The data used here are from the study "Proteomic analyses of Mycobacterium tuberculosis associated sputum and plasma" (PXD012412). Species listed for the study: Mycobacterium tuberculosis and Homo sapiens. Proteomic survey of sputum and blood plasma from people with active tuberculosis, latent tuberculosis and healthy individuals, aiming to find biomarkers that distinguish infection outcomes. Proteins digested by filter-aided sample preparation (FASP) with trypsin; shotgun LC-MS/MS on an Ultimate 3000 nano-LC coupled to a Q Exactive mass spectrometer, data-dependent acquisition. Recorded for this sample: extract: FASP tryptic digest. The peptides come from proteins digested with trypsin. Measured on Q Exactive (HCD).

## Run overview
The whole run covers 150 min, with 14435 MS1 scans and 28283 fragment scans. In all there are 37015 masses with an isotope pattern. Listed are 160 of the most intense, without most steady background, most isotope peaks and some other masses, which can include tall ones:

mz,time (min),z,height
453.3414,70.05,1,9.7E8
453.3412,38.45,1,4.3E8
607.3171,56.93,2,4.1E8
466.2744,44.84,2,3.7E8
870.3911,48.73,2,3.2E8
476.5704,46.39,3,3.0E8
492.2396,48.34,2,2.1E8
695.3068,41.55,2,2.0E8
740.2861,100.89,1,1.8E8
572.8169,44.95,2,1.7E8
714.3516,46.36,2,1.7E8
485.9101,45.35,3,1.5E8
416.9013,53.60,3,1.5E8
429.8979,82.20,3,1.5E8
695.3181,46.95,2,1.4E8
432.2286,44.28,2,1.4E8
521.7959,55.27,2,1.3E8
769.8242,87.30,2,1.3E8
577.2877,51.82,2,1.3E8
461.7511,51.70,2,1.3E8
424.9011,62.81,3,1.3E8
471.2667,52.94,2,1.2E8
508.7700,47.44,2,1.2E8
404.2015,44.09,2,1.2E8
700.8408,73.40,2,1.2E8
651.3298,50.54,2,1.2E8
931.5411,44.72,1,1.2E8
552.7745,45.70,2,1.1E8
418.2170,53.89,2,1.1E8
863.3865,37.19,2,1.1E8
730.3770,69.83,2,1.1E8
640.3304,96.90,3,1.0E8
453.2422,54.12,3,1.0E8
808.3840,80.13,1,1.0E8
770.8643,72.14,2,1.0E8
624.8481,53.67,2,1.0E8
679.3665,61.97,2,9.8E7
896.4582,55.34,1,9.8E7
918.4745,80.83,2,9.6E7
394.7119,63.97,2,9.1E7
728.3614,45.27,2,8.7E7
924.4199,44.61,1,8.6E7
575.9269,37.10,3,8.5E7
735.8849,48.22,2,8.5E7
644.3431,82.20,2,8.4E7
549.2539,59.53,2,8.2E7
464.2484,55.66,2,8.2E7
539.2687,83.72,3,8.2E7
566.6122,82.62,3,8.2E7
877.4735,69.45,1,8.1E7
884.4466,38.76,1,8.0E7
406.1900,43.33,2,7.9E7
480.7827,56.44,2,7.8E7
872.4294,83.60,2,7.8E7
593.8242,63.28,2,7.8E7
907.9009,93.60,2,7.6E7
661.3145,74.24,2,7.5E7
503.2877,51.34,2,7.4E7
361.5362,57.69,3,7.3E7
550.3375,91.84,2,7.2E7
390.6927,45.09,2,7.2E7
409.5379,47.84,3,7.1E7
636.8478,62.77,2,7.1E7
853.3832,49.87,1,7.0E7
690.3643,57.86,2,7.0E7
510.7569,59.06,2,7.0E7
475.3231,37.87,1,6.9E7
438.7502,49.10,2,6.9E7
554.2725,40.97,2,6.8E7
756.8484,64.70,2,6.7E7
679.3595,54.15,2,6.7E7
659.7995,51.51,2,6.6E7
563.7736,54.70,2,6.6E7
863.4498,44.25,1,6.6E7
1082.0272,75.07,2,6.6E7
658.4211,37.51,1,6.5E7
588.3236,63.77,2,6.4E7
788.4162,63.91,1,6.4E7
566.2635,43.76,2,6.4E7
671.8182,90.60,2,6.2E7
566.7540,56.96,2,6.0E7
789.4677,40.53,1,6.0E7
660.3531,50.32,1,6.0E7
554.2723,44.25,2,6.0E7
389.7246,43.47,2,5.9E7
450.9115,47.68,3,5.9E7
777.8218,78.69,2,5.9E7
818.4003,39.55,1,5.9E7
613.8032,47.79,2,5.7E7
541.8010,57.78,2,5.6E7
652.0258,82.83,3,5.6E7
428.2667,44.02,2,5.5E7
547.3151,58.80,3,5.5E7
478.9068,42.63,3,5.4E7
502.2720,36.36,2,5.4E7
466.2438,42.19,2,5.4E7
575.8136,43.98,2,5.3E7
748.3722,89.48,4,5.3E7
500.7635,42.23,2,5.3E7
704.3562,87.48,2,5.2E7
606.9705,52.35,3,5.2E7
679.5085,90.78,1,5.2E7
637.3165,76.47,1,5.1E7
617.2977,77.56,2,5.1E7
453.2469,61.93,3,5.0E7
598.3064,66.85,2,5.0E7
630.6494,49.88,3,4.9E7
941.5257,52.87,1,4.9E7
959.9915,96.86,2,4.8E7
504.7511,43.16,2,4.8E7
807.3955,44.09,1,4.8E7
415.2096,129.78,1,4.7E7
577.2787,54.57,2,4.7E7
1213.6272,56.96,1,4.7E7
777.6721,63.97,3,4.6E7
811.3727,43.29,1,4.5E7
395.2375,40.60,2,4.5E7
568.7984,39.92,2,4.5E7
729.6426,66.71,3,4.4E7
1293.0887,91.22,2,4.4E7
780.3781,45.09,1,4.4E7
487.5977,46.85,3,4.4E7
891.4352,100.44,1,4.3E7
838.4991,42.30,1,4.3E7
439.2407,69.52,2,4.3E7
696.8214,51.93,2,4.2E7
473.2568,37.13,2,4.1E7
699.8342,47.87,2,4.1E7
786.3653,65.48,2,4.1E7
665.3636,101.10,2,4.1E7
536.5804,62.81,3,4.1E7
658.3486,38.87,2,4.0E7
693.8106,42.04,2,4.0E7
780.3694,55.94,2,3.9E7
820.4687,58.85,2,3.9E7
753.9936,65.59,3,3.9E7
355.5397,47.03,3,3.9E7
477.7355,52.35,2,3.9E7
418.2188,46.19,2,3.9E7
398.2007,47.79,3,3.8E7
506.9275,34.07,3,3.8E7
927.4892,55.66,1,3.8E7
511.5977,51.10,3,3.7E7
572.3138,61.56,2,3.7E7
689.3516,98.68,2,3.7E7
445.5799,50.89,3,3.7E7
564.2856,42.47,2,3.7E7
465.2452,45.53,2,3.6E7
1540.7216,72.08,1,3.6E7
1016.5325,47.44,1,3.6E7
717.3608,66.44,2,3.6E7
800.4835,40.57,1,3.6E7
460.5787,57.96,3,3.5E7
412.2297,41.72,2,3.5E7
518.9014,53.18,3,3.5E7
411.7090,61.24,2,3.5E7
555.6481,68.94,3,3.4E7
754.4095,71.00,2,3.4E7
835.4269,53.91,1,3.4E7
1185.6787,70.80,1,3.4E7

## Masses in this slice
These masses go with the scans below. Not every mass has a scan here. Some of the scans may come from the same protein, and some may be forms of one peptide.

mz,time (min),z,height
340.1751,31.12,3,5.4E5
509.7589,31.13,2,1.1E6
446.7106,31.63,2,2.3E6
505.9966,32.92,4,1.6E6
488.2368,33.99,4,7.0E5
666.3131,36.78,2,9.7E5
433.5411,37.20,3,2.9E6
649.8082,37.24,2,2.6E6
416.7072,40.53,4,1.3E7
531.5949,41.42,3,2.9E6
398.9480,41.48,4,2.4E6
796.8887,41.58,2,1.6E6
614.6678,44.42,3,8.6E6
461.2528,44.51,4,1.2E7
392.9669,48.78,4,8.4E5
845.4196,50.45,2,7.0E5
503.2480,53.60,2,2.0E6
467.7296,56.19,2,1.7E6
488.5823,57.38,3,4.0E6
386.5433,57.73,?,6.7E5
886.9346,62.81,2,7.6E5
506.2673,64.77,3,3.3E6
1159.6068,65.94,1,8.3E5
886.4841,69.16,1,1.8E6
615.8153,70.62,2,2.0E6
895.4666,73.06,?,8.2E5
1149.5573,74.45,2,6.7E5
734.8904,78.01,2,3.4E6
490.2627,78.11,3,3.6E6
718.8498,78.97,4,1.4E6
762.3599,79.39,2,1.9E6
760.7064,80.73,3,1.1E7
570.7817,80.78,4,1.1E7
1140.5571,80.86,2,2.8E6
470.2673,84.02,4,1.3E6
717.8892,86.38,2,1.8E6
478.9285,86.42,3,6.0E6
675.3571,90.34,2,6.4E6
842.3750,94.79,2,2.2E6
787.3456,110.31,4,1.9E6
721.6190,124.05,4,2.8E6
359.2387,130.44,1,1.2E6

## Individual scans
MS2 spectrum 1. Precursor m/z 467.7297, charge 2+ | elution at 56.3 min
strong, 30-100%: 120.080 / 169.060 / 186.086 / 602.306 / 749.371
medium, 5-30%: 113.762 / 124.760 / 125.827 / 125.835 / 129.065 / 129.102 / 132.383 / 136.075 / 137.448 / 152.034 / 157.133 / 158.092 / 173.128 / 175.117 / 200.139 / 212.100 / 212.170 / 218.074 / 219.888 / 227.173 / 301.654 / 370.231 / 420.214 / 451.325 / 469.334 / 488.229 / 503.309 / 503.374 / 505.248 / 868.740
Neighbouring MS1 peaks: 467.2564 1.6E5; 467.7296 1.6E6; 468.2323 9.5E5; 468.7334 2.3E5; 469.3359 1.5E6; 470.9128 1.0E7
Fragment ions:
m/z 175.117: y1
m/z 505.248: y4
m/z 602.306: y5
m/z 301.654: y5^2
m/z 749.371: y6
m/z 186.086: b2
m/z 488.229: y4-NH3
m/z 169.060: b2-NH3
m/z 158.092: a2
m/z 212.100: PN internal
m/z 120.080: Imm-F
Candidate sequences:
- GQFPNLCR, 0.98

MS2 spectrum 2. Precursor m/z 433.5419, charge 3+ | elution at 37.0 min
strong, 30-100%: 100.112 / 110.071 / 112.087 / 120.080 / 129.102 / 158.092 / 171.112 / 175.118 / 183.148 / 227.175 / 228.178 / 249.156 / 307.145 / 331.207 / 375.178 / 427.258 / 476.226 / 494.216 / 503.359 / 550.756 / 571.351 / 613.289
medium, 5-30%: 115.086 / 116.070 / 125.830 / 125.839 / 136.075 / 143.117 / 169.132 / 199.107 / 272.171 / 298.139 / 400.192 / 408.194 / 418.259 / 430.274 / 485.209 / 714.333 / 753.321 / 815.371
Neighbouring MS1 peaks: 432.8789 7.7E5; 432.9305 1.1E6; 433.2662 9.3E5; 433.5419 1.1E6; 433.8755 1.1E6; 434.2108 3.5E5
Fragment ions:
m/z 175.118: y1
m/z 272.171: y2
m/z 375.178: y3
m/z 476.226: y4
m/z 613.289: y5
m/z 307.145: y5^2
m/z 714.333: y6
m/z 815.371: y7
m/z 408.194: y7^2
m/z 494.216: y9^2
m/z 550.756: y10^2
m/z 199.107: b2
m/z 158.092: y1-NH3
m/z 298.139: y5-H2O^2
m/z 485.209: y9-H2O^2
m/z 171.112: a2
m/z 110.071: Imm-H
m/z 112.087: Imm-R-NH3
Candidate sequences:
- TPLGDTTHTCPR, 0.99

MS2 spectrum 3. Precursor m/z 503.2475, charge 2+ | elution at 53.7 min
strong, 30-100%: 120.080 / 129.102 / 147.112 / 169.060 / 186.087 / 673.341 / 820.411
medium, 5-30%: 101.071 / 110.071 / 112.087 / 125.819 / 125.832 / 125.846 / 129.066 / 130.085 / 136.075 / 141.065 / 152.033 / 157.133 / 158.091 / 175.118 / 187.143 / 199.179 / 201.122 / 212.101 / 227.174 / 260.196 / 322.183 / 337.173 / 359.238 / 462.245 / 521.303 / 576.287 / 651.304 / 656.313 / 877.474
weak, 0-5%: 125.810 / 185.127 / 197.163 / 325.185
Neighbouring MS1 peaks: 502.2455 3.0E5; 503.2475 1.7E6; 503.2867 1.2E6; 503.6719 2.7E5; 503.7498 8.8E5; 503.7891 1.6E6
Against scan 1, this peptide measures about 71.04 Da heavier. The peaks in common include scan 1's b2 and y1. Moved by the same mass, divided by the ion's charge: that scan's y4 to 576.287, y5 to 673.341, y5^2 to 337.173, y6 to 820.411.
Fragment ions:
m/z 175.118: y1
m/z 462.245: y3
m/z 576.287: y4
m/z 673.341: y5
m/z 337.173: y5^2
m/z 820.411: y6
m/z 186.087: b2
m/z 656.313: y5-NH3
m/z 169.060: b2-NH3
m/z 158.091: a2
m/z 212.101: PN internal
m/z 325.185: PNL internal
m/z 101.071: Imm-Q
m/z 112.087: Imm-R-NH3
m/z 120.080: Imm-F
Candidate sequences:
- GQFPNLC[Propionamide]R, 0.75
- another sequence or form, 0.25

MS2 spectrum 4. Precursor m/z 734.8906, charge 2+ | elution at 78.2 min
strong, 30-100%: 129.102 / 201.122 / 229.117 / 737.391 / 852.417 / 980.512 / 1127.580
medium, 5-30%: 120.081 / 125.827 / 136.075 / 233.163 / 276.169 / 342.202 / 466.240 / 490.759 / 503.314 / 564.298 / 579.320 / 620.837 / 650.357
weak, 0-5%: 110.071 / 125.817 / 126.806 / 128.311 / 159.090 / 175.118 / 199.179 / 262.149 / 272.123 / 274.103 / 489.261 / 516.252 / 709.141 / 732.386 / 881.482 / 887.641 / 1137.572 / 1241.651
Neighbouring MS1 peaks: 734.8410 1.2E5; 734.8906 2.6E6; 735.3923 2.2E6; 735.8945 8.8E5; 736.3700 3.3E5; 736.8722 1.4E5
Fragment ions:
m/z 175.118: y1
m/z 262.149: y2
m/z 466.240: y4
m/z 579.320: y5
m/z 650.357: y6
m/z 737.391: y7
m/z 852.417: y8
m/z 980.512: y9
m/z 490.759: y9^2
m/z 1127.580: y10
m/z 564.298: y10^2
m/z 620.837: y11^2
m/z 229.117: b2
m/z 342.202: b3
m/z 732.386: b6
m/z 201.122: a2
m/z 274.103: DSA internal
m/z 276.169: FK internal
m/z 120.081: Imm-F
Candidate sequences:
- DLLFKDSAIGFSR, 0.99

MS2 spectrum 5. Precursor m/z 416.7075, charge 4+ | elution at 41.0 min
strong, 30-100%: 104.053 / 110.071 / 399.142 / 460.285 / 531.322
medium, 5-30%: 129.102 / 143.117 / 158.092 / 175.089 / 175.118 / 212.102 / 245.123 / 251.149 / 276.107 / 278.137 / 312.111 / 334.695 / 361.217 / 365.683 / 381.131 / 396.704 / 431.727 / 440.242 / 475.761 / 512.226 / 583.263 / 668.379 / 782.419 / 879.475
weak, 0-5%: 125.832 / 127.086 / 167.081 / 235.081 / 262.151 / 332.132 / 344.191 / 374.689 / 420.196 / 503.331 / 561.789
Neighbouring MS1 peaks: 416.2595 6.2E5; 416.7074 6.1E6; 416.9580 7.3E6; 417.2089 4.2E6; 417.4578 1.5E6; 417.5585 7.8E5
Fragment ions:
m/z 175.118: y1
m/z 262.151: y2
m/z 361.217: y3
m/z 460.285: y4
m/z 531.322: y5
m/z 668.379: y6
m/z 334.695: y6^2
m/z 782.419: y7
m/z 879.475: y8
m/z 440.242: y8^2
m/z 475.761: y9^2
m/z 399.142: b3
m/z 512.226: b4
m/z 583.263: b5
m/z 158.092: y1-NH3
m/z 245.123: y2-NH3
m/z 344.191: y3-NH3
m/z 431.727: y8-NH3^2
m/z 381.131: b3-H2O
m/z 212.102: PN internal
m/z 251.149: HL internal
m/z 312.111: C[Propionamide]H internal
m/z 420.196: APNH internal
m/z 104.053: Imm-M
m/z 110.071: Imm-H
Candidate sequences:
- SC[Propionamide]HLAMAPNHAVVSR, 0.70
- another sequence or form, 0.30

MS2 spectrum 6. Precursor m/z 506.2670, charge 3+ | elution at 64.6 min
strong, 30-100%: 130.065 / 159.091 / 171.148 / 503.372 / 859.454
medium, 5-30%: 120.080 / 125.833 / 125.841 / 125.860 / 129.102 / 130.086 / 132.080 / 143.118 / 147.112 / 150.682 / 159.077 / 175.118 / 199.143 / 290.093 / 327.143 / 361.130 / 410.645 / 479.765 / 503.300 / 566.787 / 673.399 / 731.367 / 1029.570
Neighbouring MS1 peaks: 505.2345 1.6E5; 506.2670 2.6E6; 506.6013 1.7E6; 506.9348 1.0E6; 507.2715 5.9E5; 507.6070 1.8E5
Fragment ions:
m/z 147.112: y1
m/z 673.399: y5
m/z 859.454: y7
m/z 479.765: y8^2
m/z 1029.570: y9
m/z 566.787: y10^2
m/z 199.143: b2
m/z 129.102: y1-H2O
m/z 130.086: y1-NH3
m/z 171.148: a2
m/z 290.093: WC internal
m/z 361.130: WCA internal
m/z 159.091: Imm-W
Candidate sequences:
- VVWCAVGEQELRK, 0.99

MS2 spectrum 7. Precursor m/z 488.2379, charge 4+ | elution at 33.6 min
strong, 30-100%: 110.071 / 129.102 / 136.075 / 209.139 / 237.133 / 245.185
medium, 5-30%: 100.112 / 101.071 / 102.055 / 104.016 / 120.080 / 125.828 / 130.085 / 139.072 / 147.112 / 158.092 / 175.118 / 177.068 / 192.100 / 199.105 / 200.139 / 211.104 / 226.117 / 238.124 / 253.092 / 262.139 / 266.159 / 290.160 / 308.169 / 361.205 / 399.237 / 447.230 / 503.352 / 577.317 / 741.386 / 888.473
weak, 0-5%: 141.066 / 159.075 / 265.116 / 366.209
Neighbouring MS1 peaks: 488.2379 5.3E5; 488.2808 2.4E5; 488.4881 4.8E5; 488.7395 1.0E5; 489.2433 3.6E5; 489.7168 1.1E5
Fragment ions:
m/z 147.112: y1
m/z 262.139: y2
m/z 361.205: y3
m/z 888.473: y8
m/z 577.317: y10^2
m/z 741.386: y13^2
m/z 265.116: b2
m/z 129.102: y1-H2O
m/z 130.085: y1-NH3
m/z 110.071: Imm-H
m/z 136.075: Imm-Y
Candidate sequences:
- TYTCNVDHKPSNTKVDK, 0.90

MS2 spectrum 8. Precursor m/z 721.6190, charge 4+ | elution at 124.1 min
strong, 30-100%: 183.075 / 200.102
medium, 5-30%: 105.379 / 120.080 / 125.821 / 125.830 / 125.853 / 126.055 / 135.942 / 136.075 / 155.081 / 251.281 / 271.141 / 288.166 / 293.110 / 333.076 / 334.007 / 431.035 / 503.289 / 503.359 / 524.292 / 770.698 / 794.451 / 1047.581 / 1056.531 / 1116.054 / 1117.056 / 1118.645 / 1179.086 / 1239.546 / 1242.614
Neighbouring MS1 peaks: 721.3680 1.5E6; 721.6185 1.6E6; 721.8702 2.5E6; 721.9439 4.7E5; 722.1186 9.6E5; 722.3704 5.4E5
Fragment ions:
m/z 1242.614: y25^2
m/z 200.102: b2
m/z 1056.531: b10
m/z 183.075: b2-NH3
m/z 271.141: QAA internal
Candidate sequences:
- AQQAATWLSVQQTSHKALGPAGGAAMSSK at M+1, 0.60
- another sequence or form, 0.40

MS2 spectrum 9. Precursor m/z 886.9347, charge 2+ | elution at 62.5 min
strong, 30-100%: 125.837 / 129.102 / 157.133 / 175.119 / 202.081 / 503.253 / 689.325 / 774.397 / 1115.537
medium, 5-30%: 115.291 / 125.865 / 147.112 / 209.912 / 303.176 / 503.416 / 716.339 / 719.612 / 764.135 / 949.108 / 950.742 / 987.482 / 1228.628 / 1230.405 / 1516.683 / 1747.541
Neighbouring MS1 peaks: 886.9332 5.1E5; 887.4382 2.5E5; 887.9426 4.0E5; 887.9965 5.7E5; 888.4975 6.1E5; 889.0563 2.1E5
Fragment ions:
m/z 175.119: y1
m/z 303.176: y2
m/z 503.253: y4
m/z 689.325: y6
m/z 987.482: y9
m/z 1115.537: y10
m/z 1228.628: y11
Candidate sequences:
- KQCANLQNAIADAEQR, 0.90

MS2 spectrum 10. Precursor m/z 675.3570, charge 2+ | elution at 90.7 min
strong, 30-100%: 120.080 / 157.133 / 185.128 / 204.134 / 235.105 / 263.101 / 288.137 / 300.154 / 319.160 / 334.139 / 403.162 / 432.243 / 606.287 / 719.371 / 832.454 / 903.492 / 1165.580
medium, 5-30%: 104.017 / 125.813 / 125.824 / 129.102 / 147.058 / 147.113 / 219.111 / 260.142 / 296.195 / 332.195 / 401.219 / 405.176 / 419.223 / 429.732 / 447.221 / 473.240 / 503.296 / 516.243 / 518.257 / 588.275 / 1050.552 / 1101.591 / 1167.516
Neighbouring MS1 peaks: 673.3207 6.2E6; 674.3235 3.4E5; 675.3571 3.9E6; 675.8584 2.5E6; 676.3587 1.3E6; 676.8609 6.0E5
Fragment ions:
m/z 147.113: y1
m/z 204.134: y2
m/z 319.160: y3
m/z 432.243: y4
m/z 606.287: y5
m/z 719.371: y6
m/z 832.454: y7
m/z 903.492: y8
m/z 1050.552: y9
m/z 1165.580: y10
m/z 185.128: b2
m/z 300.154: b3
m/z 447.221: b4
m/z 518.257: b5
m/z 129.102: y1-H2O
m/z 588.275: y5-H2O
m/z 157.133: a2
m/z 419.223: a4
m/z 219.111: FA internal
m/z 235.105: DF-CO internal
m/z 260.142: LC[Propionamide]-CO internal
m/z 263.101: DF internal
m/z 288.137: LC[Propionamide] internal
m/z 332.195: FAL internal
m/z 334.139: ADF internal
m/z 401.219: LLC[Propionamide] internal
m/z 403.162: C[Propionamide]LD internal
m/z 405.176: ADFA internal
m/z 516.243: LC[Propionamide]LD internal
m/z 120.080: Imm-F
Candidate sequences:
- LADFALLC[Propionamide]LDGK, 0.90

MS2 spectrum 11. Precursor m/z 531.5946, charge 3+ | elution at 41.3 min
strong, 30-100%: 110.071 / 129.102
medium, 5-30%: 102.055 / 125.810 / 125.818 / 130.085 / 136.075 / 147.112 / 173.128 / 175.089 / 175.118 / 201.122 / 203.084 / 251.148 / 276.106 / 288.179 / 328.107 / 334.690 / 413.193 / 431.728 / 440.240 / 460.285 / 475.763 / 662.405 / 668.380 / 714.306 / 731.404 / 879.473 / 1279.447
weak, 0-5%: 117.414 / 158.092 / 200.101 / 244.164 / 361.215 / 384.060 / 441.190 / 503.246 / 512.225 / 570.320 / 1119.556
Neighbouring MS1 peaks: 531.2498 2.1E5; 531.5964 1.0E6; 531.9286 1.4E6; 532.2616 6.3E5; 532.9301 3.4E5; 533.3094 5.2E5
Fragment ions:
m/z 175.118: y1
m/z 361.215: y3
m/z 460.285: y4
m/z 668.380: y6
m/z 334.690: y6^2
m/z 879.473: y8
m/z 440.240: y8^2
m/z 475.763: y9^2
m/z 328.107: b3
m/z 441.190: b4
m/z 512.225: b5
m/z 714.306: b7
m/z 158.092: y1-NH3
m/z 431.728: y8-NH3^2
m/z 413.193: a4
m/z 175.089: AM-CO internal
m/z 203.084: AM internal
m/z 251.148: HL internal
m/z 110.071: Imm-H
Candidate sequences:
- SCHLAMAPNHAVVSR, 0.99

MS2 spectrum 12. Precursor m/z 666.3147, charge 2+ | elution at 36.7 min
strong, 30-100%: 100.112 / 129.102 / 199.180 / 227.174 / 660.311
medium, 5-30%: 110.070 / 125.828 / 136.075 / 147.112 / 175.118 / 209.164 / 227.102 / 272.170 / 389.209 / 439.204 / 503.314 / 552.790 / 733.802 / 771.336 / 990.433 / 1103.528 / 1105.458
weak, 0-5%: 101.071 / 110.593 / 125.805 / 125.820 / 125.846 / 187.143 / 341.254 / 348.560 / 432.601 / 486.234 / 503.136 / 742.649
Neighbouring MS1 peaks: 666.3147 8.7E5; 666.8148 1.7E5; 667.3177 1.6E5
Fragment ions:
m/z 147.112: y1
m/z 389.209: y4
m/z 660.311: y6
m/z 990.433: y9
m/z 1105.458: y10
m/z 227.174: b2
m/z 129.102: y1-H2O
m/z 771.336: y7-H2O
m/z 209.164: b2-H2O
m/z 199.180: a2
m/z 227.102: EP internal
m/z 101.071: Imm-Q
Candidate sequences:
- ILDSNEPC[Propionamide]GGQK, 0.40
- another sequence or form, 0.60

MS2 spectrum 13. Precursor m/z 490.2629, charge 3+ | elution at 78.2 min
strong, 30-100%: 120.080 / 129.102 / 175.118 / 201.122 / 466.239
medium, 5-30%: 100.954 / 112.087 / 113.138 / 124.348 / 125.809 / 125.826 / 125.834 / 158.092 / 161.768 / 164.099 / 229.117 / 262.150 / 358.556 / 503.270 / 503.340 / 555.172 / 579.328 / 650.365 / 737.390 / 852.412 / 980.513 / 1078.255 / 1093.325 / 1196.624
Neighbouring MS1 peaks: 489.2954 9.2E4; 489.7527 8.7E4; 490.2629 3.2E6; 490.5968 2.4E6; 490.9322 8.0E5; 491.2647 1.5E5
Same neutral mass as scan 4, at another charge and at about the same time. Recurring here: that scan's y1, y2, y4, y5, y6, y7, y8 and y9.
Fragment ions:
m/z 175.118: y1
m/z 262.150: y2
m/z 466.239: y4
m/z 579.328: y5
m/z 650.365: y6
m/z 737.390: y7
m/z 852.412: y8
m/z 980.513: y9
m/z 229.117: b2
m/z 158.092: y1-NH3
m/z 201.122: a2
m/z 112.087: Imm-R-NH3
m/z 120.080: Imm-F
Candidate sequences:
- DLLFKDSAIGFSR, 0.99

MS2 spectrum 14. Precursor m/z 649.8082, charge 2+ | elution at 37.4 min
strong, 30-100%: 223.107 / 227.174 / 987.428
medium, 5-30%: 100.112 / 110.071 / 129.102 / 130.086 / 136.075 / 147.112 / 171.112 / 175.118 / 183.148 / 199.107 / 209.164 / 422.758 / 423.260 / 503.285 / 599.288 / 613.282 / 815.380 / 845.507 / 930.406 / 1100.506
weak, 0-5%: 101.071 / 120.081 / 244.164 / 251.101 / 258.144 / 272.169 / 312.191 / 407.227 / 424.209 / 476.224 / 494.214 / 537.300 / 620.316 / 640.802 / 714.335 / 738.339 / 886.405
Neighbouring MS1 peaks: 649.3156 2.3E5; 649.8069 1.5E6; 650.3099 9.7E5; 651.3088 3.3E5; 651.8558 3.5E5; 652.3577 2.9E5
Same neutral mass as scan 2, in a different charge state and at about the same time. Recurring here: that scan's b2, y1, y2, y4, y5, y6, y7 and y9^2.
Fragment ions:
m/z 175.118: y1
m/z 272.169: y2
m/z 476.224: y4
m/z 613.282: y5
m/z 714.335: y6
m/z 815.380: y7
m/z 930.406: y8
m/z 987.428: y9
m/z 494.214: y9^2
m/z 1100.506: y10
m/z 599.288: y11^2
m/z 199.107: b2
m/z 312.191: b3
m/z 171.112: a2
m/z 640.802: precursor-H2O^2
m/z 110.071: Imm-H
Candidate sequences:
- TPLGDTTHTCPR, 0.99

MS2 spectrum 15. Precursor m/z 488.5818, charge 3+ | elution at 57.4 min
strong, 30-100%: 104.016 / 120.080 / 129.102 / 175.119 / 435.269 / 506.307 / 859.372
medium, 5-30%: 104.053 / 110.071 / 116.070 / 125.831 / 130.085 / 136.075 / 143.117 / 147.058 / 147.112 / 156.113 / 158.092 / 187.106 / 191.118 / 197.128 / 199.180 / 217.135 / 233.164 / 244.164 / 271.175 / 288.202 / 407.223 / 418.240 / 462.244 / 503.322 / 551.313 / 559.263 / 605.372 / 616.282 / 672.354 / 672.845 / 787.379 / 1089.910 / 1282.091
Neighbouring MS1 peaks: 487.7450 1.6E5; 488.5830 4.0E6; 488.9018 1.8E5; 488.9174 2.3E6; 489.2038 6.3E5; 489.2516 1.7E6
Fragment ions:
m/z 175.119: y1
m/z 288.202: y2
m/z 435.269: y3
m/z 506.307: y4
m/z 605.372: y5
m/z 559.263: b4
m/z 616.282: b5
m/z 859.372: b8
m/z 158.092: y1-NH3
m/z 271.175: y2-NH3
m/z 418.240: y3-NH3
m/z 147.058: a1
m/z 120.080: Imm-F
Candidate sequences:
- C[Propionamide]LRDGAGDVAFIR, 0.70
- another sequence or form, 0.30

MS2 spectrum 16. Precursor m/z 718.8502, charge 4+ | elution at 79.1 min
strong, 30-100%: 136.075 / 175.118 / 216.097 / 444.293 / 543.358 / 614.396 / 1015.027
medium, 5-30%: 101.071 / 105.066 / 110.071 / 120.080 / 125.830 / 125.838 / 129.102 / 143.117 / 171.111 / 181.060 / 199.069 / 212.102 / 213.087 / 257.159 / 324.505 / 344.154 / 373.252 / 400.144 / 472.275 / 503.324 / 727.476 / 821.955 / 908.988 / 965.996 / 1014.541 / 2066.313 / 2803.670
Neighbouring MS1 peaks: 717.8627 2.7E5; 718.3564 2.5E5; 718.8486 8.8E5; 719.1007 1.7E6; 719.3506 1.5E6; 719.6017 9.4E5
Fragment ions:
m/z 175.118: y1
m/z 373.252: y3
m/z 444.293: y4
m/z 543.358: y5
m/z 614.396: y6
m/z 727.476: y7
m/z 821.955: y15^2
m/z 908.988: y16^2
m/z 965.996: y17^2
m/z 1014.541: y18^2
m/z 216.097: b2
m/z 344.154: b3
m/z 257.159: y2-NH3
m/z 199.069: b2-NH3
m/z 143.117: AV-CO internal
m/z 171.111: AV internal
m/z 212.102: PN internal
m/z 213.087: DP internal
m/z 101.071: Imm-Q
m/z 136.075: Imm-Y
Candidate sequences:
- SQQSSDPDPNC[Propionamide]VDRPVEGYLAVAVVR, 0.40
- another sequence or form, 0.60

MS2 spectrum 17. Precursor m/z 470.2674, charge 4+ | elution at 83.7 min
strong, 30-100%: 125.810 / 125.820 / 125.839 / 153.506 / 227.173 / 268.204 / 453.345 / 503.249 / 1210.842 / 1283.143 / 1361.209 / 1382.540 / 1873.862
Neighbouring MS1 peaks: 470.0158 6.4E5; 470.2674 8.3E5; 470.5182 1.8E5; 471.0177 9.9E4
Fragment ions: no ion series assigned
Candidate sequences: no peptide assigned

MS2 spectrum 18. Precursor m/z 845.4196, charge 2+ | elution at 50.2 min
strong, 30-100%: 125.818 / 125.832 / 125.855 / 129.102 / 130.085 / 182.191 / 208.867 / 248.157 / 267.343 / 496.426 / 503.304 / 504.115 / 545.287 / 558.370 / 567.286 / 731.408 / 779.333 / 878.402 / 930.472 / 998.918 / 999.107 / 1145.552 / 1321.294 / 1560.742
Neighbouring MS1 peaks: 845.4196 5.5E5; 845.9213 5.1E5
Fragment ions:
m/z 248.157: y2
m/z 545.287: y5
m/z 930.472: b8
m/z 1145.552: b10
m/z 129.102: y1-H2O
m/z 130.085: y1-NH3
Candidate sequences:
- RSVQWCAVSQPEATK, 0.60
- another sequence or form, 0.40

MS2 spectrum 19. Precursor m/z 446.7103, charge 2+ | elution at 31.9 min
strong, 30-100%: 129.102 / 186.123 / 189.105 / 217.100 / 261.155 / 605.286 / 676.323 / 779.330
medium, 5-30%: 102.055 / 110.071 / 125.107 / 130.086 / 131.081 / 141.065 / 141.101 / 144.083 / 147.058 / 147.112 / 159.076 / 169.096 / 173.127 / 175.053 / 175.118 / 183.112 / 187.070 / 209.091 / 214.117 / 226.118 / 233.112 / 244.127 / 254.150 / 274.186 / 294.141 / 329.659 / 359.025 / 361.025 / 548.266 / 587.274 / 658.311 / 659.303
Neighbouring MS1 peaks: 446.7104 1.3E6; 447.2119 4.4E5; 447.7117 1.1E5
Fragment ions:
m/z 147.112: y1
m/z 261.155: y2
m/z 548.266: y5
m/z 605.286: y6
m/z 676.323: y7
m/z 779.330: y8
m/z 217.100: b2
m/z 129.102: y1-H2O
m/z 130.086: y1-NH3
m/z 244.127: y2-NH3
m/z 587.274: y6-H2O
m/z 294.141: y6-H2O^2
m/z 658.311: y7-H2O
m/z 659.303: y7-NH3
m/z 329.659: y7-H2O^2
m/z 189.105: a2
m/z 131.081: GT-CO internal
m/z 141.065: GT-H2O internal
m/z 147.058: CA-CO internal
m/z 159.076: GT internal
m/z 175.053: CA internal
m/z 187.070: GE internal
m/z 102.055: Imm-E
Candidate sequences:
- LCAGTGENK, 0.99

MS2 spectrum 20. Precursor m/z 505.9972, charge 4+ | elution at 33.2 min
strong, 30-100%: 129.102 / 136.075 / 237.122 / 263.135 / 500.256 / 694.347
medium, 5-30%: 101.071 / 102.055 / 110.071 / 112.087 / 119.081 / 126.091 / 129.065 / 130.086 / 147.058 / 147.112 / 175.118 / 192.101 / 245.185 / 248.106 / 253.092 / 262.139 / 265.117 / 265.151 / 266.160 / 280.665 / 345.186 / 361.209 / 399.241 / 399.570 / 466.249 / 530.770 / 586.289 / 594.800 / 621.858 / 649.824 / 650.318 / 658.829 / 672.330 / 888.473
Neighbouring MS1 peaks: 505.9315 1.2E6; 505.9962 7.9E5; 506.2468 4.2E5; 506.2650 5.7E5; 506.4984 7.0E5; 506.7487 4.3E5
Fragment ions:
m/z 147.112: y1
m/z 262.139: y2
m/z 361.209: y3
m/z 888.473: y8
m/z 586.289: y15^3
m/z 265.117: b2
m/z 129.102: y1-H2O
m/z 130.086: y1-NH3
m/z 237.122: a2
m/z 110.071: Imm-H
m/z 136.075: Imm-Y
Candidate sequences:
- TYTC[Propionamide]NVDHKPSNTKVDK, 0.35
- another sequence or form, 0.65

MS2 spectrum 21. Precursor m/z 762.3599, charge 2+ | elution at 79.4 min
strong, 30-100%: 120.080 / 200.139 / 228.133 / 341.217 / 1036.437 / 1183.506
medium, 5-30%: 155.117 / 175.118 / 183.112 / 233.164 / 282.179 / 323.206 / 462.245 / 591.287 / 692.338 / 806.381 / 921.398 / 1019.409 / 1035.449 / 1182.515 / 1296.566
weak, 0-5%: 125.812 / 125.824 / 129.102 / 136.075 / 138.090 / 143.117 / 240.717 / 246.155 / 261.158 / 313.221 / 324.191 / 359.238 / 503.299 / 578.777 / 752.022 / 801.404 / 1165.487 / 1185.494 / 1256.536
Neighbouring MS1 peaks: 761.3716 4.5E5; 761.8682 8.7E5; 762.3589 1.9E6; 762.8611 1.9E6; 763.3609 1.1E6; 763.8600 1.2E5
Fragment ions:
m/z 175.118: y1
m/z 246.155: y2
m/z 359.238: y3
m/z 462.245: y4
m/z 591.287: y5
m/z 692.338: y6
m/z 806.381: y7
m/z 921.398: y8
m/z 1036.437: y9
m/z 1183.506: y10
m/z 1296.566: y11
m/z 228.133: b2
m/z 341.217: b3
m/z 1165.487: b10
m/z 1019.409: y9-NH3
m/z 323.206: b3-H2O
m/z 324.191: b3-NH3
m/z 200.139: a2
m/z 313.221: a3
m/z 233.164: LF-CO internal
m/z 261.158: LF internal
m/z 120.080: Imm-F
Candidate sequences:
- NLLFN[Deamidated]DNTECLAR, 0.99

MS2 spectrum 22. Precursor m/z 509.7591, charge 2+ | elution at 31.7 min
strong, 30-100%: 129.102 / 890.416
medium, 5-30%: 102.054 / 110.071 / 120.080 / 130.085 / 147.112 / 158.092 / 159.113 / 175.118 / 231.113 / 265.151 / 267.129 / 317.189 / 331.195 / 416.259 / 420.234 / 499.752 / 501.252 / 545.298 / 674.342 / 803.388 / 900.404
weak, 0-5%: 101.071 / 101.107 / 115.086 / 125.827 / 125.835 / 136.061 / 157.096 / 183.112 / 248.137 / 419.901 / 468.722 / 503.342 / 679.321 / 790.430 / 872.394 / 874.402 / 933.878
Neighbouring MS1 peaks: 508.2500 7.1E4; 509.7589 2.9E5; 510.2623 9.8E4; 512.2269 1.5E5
Fragment ions:
m/z 175.118: y1
m/z 317.189: y3
m/z 416.259: y4
m/z 545.298: y5
m/z 674.342: y6
m/z 803.388: y7
m/z 890.416: y8
m/z 158.092: y1-NH3
m/z 101.107: a1
m/z 501.252: precursor-NH3^2
m/z 102.054: Imm-E
Candidate sequences:
- KSEEEVAAR, 0.99

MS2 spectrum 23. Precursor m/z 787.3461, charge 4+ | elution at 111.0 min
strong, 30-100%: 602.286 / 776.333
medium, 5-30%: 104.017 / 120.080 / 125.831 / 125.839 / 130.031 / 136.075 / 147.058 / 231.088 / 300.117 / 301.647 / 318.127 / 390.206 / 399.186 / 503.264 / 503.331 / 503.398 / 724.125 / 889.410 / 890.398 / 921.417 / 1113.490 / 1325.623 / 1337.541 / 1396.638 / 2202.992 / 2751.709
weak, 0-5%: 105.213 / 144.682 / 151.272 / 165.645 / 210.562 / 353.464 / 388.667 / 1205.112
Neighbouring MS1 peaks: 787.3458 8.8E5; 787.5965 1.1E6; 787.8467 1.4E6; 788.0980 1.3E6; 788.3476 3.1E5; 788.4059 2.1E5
Fragment ions:
m/z 390.206: y3
m/z 602.286: y5
m/z 301.647: y5^2
m/z 776.333: y6
m/z 388.667: y6^2
m/z 889.410: y7
m/z 1113.490: y18^2
m/z 318.127: b3
m/z 921.417: b8
m/z 300.117: b3-H2O
m/z 399.186: b4-H2O
m/z 120.080: Imm-F
m/z 136.075: Imm-Y
Candidate sequences:
- ESTVFEDLSDEAERDEYELLC[Propionamide]PDNTR, 0.40
- another sequence or form, 0.60

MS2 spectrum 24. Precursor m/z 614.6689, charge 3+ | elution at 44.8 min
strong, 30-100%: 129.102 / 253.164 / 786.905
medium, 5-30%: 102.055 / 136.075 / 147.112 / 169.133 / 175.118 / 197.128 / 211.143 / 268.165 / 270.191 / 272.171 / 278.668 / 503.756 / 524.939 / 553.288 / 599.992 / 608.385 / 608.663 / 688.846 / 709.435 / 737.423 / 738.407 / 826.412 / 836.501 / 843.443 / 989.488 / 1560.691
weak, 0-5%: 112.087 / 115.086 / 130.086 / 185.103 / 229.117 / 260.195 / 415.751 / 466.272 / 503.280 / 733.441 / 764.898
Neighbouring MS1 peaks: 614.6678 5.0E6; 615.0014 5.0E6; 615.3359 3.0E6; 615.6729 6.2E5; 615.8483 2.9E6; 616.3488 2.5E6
Fragment ions:
m/z 175.118: y1
m/z 272.171: y2
m/z 278.668: y4^2
m/z 843.443: y7
m/z 503.756: y8^2
m/z 553.288: y9^2
m/z 688.846: y12^2
m/z 786.905: y14^2
m/z 524.939: y14^3
m/z 270.191: b2
m/z 608.385: b6
m/z 737.423: b7
m/z 836.501: b8
m/z 826.412: y7-NH3
m/z 253.164: b2-NH3
m/z 709.435: a7
m/z 608.663: precursor-H2O^3
m/z 169.133: PV-CO internal
m/z 197.128: PV internal
m/z 229.117: EV internal
m/z 268.165: PVA internal
m/z 102.055: Imm-E
m/z 112.087: Imm-R-NH3
m/z 136.075: Imm-Y
Candidate sequences:
- LRPVAAEVYGTERQPR, 0.99

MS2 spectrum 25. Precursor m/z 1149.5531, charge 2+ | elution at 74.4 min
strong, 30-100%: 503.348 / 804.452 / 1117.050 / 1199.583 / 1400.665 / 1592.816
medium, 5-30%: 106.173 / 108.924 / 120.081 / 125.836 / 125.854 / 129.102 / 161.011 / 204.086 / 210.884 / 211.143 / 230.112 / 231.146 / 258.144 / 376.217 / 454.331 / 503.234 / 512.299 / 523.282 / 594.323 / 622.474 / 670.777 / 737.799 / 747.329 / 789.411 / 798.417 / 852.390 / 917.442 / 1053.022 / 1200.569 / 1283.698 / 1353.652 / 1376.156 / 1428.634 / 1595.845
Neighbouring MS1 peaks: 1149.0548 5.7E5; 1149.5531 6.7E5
Fragment ions:
m/z 376.217: y3
m/z 523.282: y4
m/z 594.323: y5
m/z 804.452: y7
m/z 129.102: y1-H2O
m/z 258.144: y2-NH3
m/z 120.081: Imm-F
Candidate sequences:
- KGDTFSCM[Oxidation]VGHEALPLAFTQK at M+2, 0.60
- another sequence or form, 0.40

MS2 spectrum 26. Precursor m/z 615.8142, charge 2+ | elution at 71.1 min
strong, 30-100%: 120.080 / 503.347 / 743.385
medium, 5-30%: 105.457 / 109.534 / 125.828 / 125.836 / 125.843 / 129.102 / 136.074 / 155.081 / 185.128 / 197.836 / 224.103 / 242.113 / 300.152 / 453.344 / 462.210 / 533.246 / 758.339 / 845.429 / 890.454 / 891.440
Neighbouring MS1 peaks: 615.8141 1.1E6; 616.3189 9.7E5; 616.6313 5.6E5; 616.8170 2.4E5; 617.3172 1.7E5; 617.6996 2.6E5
Fragment ions:
m/z 462.210: y4
m/z 533.246: y5
m/z 743.385: y7
m/z 890.454: y8
m/z 155.081: b2
m/z 242.113: b3
m/z 224.103: b3-H2O
m/z 185.128: LA internal
m/z 120.080: Imm-F
Candidate sequences:
- GPSVFPLAPCSR, 0.99

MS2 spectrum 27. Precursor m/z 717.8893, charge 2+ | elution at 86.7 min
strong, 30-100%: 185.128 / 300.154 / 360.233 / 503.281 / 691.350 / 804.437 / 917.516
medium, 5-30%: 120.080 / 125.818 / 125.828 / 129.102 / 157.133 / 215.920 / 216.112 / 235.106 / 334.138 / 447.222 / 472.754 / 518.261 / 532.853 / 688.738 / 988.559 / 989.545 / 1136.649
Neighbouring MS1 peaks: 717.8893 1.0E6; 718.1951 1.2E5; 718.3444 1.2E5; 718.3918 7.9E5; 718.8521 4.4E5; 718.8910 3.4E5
Relative to scan 10, this peptide measures about 85.06 Da heavier. Recurring here: that scan's b2, b3, b4 and b5. Moved by the same mass: that scan's y5 to 691.350 (y6 here), y6 to 804.437 (y7 here), y7 to 917.516 (y8 here), y8 to 988.559 (y9 here).
Fragment ions:
m/z 360.233: y3
m/z 691.350: y6
m/z 804.437: y7
m/z 917.516: y8
m/z 988.559: y9
m/z 185.128: b2
m/z 300.154: b3
m/z 447.222: b4
m/z 518.261: b5
m/z 157.133: a2
m/z 334.138: ADF internal
m/z 120.080: Imm-F
Candidate sequences:
- LADFALLCLDGKR, 0.99

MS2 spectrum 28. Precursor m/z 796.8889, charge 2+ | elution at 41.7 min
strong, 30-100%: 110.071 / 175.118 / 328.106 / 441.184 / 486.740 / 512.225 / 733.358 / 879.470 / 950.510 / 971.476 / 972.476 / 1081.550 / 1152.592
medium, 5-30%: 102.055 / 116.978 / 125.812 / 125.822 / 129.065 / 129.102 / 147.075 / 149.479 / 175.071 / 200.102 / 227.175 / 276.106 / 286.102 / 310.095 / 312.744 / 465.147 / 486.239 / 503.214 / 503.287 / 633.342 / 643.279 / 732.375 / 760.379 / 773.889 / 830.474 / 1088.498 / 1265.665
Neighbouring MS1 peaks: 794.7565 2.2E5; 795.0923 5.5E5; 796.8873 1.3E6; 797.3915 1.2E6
Same neutral mass as scan 11, at another charge and at about the same time. Recurring here: scan 11's b3, b4, b5, y1 and y8.
Fragment ions:
m/z 175.118: y1
m/z 879.470: y8
m/z 950.510: y9
m/z 1081.550: y10
m/z 1152.592: y11
m/z 1265.665: y12
m/z 633.342: y12^2
m/z 328.106: b3
m/z 441.184: b4
m/z 512.225: b5
m/z 643.279: b6
m/z 310.095: b3-H2O
m/z 110.071: Imm-H
Candidate sequences:
- SCHLAMAPNHAVVSR, 0.90

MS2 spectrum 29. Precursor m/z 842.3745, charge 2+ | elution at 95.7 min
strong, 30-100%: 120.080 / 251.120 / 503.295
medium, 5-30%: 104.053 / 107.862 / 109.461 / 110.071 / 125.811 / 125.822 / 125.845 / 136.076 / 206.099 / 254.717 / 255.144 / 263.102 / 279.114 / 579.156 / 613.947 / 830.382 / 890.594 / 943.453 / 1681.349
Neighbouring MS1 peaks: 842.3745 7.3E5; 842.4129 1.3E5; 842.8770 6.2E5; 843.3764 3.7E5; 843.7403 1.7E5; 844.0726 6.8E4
Fragment ions:
m/z 255.144: y2
m/z 830.382: y7
m/z 943.453: y8
m/z 279.114: b2
m/z 251.120: a2
m/z 263.102: FD internal
m/z 104.053: Imm-M
m/z 110.071: Imm-H
m/z 120.080: Imm-F
Candidate sequences:
- MFFDAELSQMQTHV, 0.90

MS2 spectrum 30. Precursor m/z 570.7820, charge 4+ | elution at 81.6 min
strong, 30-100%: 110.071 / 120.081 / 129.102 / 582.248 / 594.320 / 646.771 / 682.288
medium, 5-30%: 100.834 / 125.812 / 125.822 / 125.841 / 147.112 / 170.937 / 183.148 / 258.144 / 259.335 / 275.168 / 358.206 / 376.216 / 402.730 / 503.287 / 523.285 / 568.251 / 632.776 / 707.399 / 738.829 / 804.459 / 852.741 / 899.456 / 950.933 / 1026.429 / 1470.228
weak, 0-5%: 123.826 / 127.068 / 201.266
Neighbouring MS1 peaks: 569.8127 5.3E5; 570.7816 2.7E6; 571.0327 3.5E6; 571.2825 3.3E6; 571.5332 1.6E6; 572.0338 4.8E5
Fragment ions:
m/z 147.112: y1
m/z 275.168: y2
m/z 376.216: y3
m/z 523.285: y4
m/z 594.320: y5
m/z 707.399: y6
m/z 804.459: y7
m/z 402.730: y7^2
m/z 1026.429: b10
m/z 582.248: b11^2
m/z 646.771: b12^2
m/z 682.288: b13^2
m/z 738.829: b14^2
m/z 129.102: y1-H2O
m/z 258.144: y2-NH3
m/z 358.206: y3-H2O
m/z 110.071: Imm-H
m/z 120.081: Imm-F
Candidate sequences:
- KGDTFSCMVGHEALPLAFTQK, 0.99

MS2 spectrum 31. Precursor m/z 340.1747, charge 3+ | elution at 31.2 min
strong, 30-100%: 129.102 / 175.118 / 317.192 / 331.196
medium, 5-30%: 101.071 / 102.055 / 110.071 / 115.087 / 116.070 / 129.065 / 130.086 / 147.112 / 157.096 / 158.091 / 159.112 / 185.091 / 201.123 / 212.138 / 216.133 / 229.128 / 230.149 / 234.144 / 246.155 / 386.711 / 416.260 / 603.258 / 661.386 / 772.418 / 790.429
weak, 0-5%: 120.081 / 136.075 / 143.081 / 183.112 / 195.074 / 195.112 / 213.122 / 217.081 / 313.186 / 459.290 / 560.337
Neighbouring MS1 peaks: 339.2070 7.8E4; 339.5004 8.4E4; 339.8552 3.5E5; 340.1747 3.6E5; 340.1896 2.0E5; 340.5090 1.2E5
The same neutral mass as scan 22, in a different charge state and at about the same time. Shared peaks include that scan's y1, y3 and y4.
Fragment ions:
m/z 175.118: y1
m/z 246.155: y2
m/z 317.192: y3
m/z 416.260: y4
m/z 216.133: b2
m/z 603.258: b5
m/z 158.091: y1-NH3
m/z 229.128: y2-NH3
m/z 102.055: Imm-E
Candidate sequences:
- KSEEEVAAR, 0.99

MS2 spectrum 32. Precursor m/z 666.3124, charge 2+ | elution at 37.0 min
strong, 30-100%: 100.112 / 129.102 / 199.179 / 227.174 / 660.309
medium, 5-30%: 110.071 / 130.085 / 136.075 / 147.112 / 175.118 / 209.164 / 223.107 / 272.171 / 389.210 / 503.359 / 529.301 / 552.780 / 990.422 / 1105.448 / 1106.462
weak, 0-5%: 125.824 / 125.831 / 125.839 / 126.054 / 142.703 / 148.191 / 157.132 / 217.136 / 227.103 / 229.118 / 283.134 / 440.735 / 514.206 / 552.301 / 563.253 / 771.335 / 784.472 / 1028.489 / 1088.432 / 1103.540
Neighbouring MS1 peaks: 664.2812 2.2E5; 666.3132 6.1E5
Fragment ions:
m/z 147.112: y1
m/z 389.210: y4
m/z 563.253: y5
m/z 660.309: y6
m/z 990.422: y9
m/z 1105.448: y10
m/z 227.174: b2
m/z 129.102: y1-H2O
m/z 130.085: y1-NH3
m/z 771.335: y7-H2O
m/z 1088.432: y10-NH3
m/z 209.164: b2-H2O
m/z 199.179: a2
m/z 227.103: EP internal
m/z 229.118: LD internal
m/z 514.206: PC[Propionamide]GGQ internal
Candidate sequences:
- ILDSNEPC[Propionamide]GGQK, 0.90

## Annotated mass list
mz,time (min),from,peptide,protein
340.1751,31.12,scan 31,KSEEEVAAR,LTF
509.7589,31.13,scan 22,KSEEEVAAR,LTF
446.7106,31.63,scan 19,LCAGTGENK,LTF
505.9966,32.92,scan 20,TYTC[Propionamide]NVDHKPSNTKVDK (only a guess),"IGHG2 (or a close relative), if the peptide is right"
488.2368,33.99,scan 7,TYTCNVDHKPSNTKVDK,IGHG2 (or a close relative)
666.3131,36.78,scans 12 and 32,ILDSNEPC[Propionamide]GGQK,A2ML1
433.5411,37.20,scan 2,TPLGDTTHTCPR,IGHG3
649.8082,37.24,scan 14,TPLGDTTHTCPR,IGHG3
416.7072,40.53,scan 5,SC[Propionamide]HLAMAPNHAVVSR (uncertain),"LTF, if the peptide is right"
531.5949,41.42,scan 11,SCHLAMAPNHAVVSR,LTF
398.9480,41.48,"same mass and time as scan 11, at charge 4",SCHLAMAPNHAVVSR,LTF
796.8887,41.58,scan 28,SCHLAMAPNHAVVSR,LTF
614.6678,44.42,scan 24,LRPVAAEVYGTERQPR,LTF
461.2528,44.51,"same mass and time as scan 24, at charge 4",LRPVAAEVYGTERQPR,LTF
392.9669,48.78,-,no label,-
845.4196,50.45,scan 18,RSVQWCAVSQPEATK (uncertain),"LTF, if the peptide is right"
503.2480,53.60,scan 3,GQFPNLC[Propionamide]R (uncertain),"LTF, if the peptide is right"
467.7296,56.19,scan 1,GQFPNLCR,LTF
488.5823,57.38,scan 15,C[Propionamide]LRDGAGDVAFIR (uncertain),"LTF, if the peptide is right"
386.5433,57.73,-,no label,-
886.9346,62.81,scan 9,KQCANLQNAIADAEQR,"KRT5 (or a close relative), a contaminant"
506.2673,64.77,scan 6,VVWCAVGEQELRK,LTF
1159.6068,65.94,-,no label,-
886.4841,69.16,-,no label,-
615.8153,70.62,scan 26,GPSVFPLAPCSR,IGHG2 (or a close relative)
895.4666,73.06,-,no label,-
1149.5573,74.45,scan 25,KGDTFSCM[Oxidation]VGHEALPLAFTQK at M+2 (uncertain),"IGHA1, if the peptide is right"
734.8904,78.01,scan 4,DLLFKDSAIGFSR,LTF
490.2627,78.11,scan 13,DLLFKDSAIGFSR,LTF
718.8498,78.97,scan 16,SQQSSDPDPNC[Propionamide]VDRPVEGYLAVAVVR (only a guess),"LTF, if the peptide is right"
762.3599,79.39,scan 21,NLLFN[Deamidated]DNTECLAR,LTF
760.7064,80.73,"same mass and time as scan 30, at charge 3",KGDTFSCMVGHEALPLAFTQK,IGHA1
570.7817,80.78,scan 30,KGDTFSCMVGHEALPLAFTQK,IGHA1
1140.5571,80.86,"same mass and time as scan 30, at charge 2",KGDTFSCMVGHEALPLAFTQK,IGHA1
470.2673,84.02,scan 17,no label,-
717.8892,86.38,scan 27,LADFALLCLDGKR,LTF
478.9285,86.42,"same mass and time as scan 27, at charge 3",LADFALLCLDGKR,LTF
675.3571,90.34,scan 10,LADFALLC[Propionamide]LDGK,LTF
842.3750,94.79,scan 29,MFFDAELSQMQTHV,"KRT5 (or a close relative), a contaminant"
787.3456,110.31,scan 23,ESTVFEDLSDEAERDEYELLC[Propionamide]PDNTR (only a guess),"LTF, if the peptide is right"
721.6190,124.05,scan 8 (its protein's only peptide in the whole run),AQQAATWLSVQQTSHKALGPAGGAAMSSK at M+1 (uncertain),"CTBP1-DT, if the peptide is right (rests on one peptide)"
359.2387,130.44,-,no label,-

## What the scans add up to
- Scans 1, 4, 6, 10, 11, 13, 19, 21, 22, 24, 27, 28 and 31: 10 peptides of Lactotransferrin (LTF, P02788). These scans cover residues 93-108, 183-199, 316-328, 352-360, 364-376, 587-599, 607-621 and 659-671 of its 710 residues. Scans 3, 5, 15, 16, 18 and 23 may belong here too.
- Scans 7 and 26: 2 peptides of Immunoglobulin heavy constant gamma 2 (IGHG2, P01859). These scans cover residues 5-16 and 80-96 of its 395 residues. Each could also come from a close relative. Scan 20 may belong here too.
- Scans 9 and 29: 2 peptides of Keratin, type II cytoskeletal 5 (KRT5, P13647), a common contaminant. These scans cover residues 305-318 and 405-420 of its 590 residues.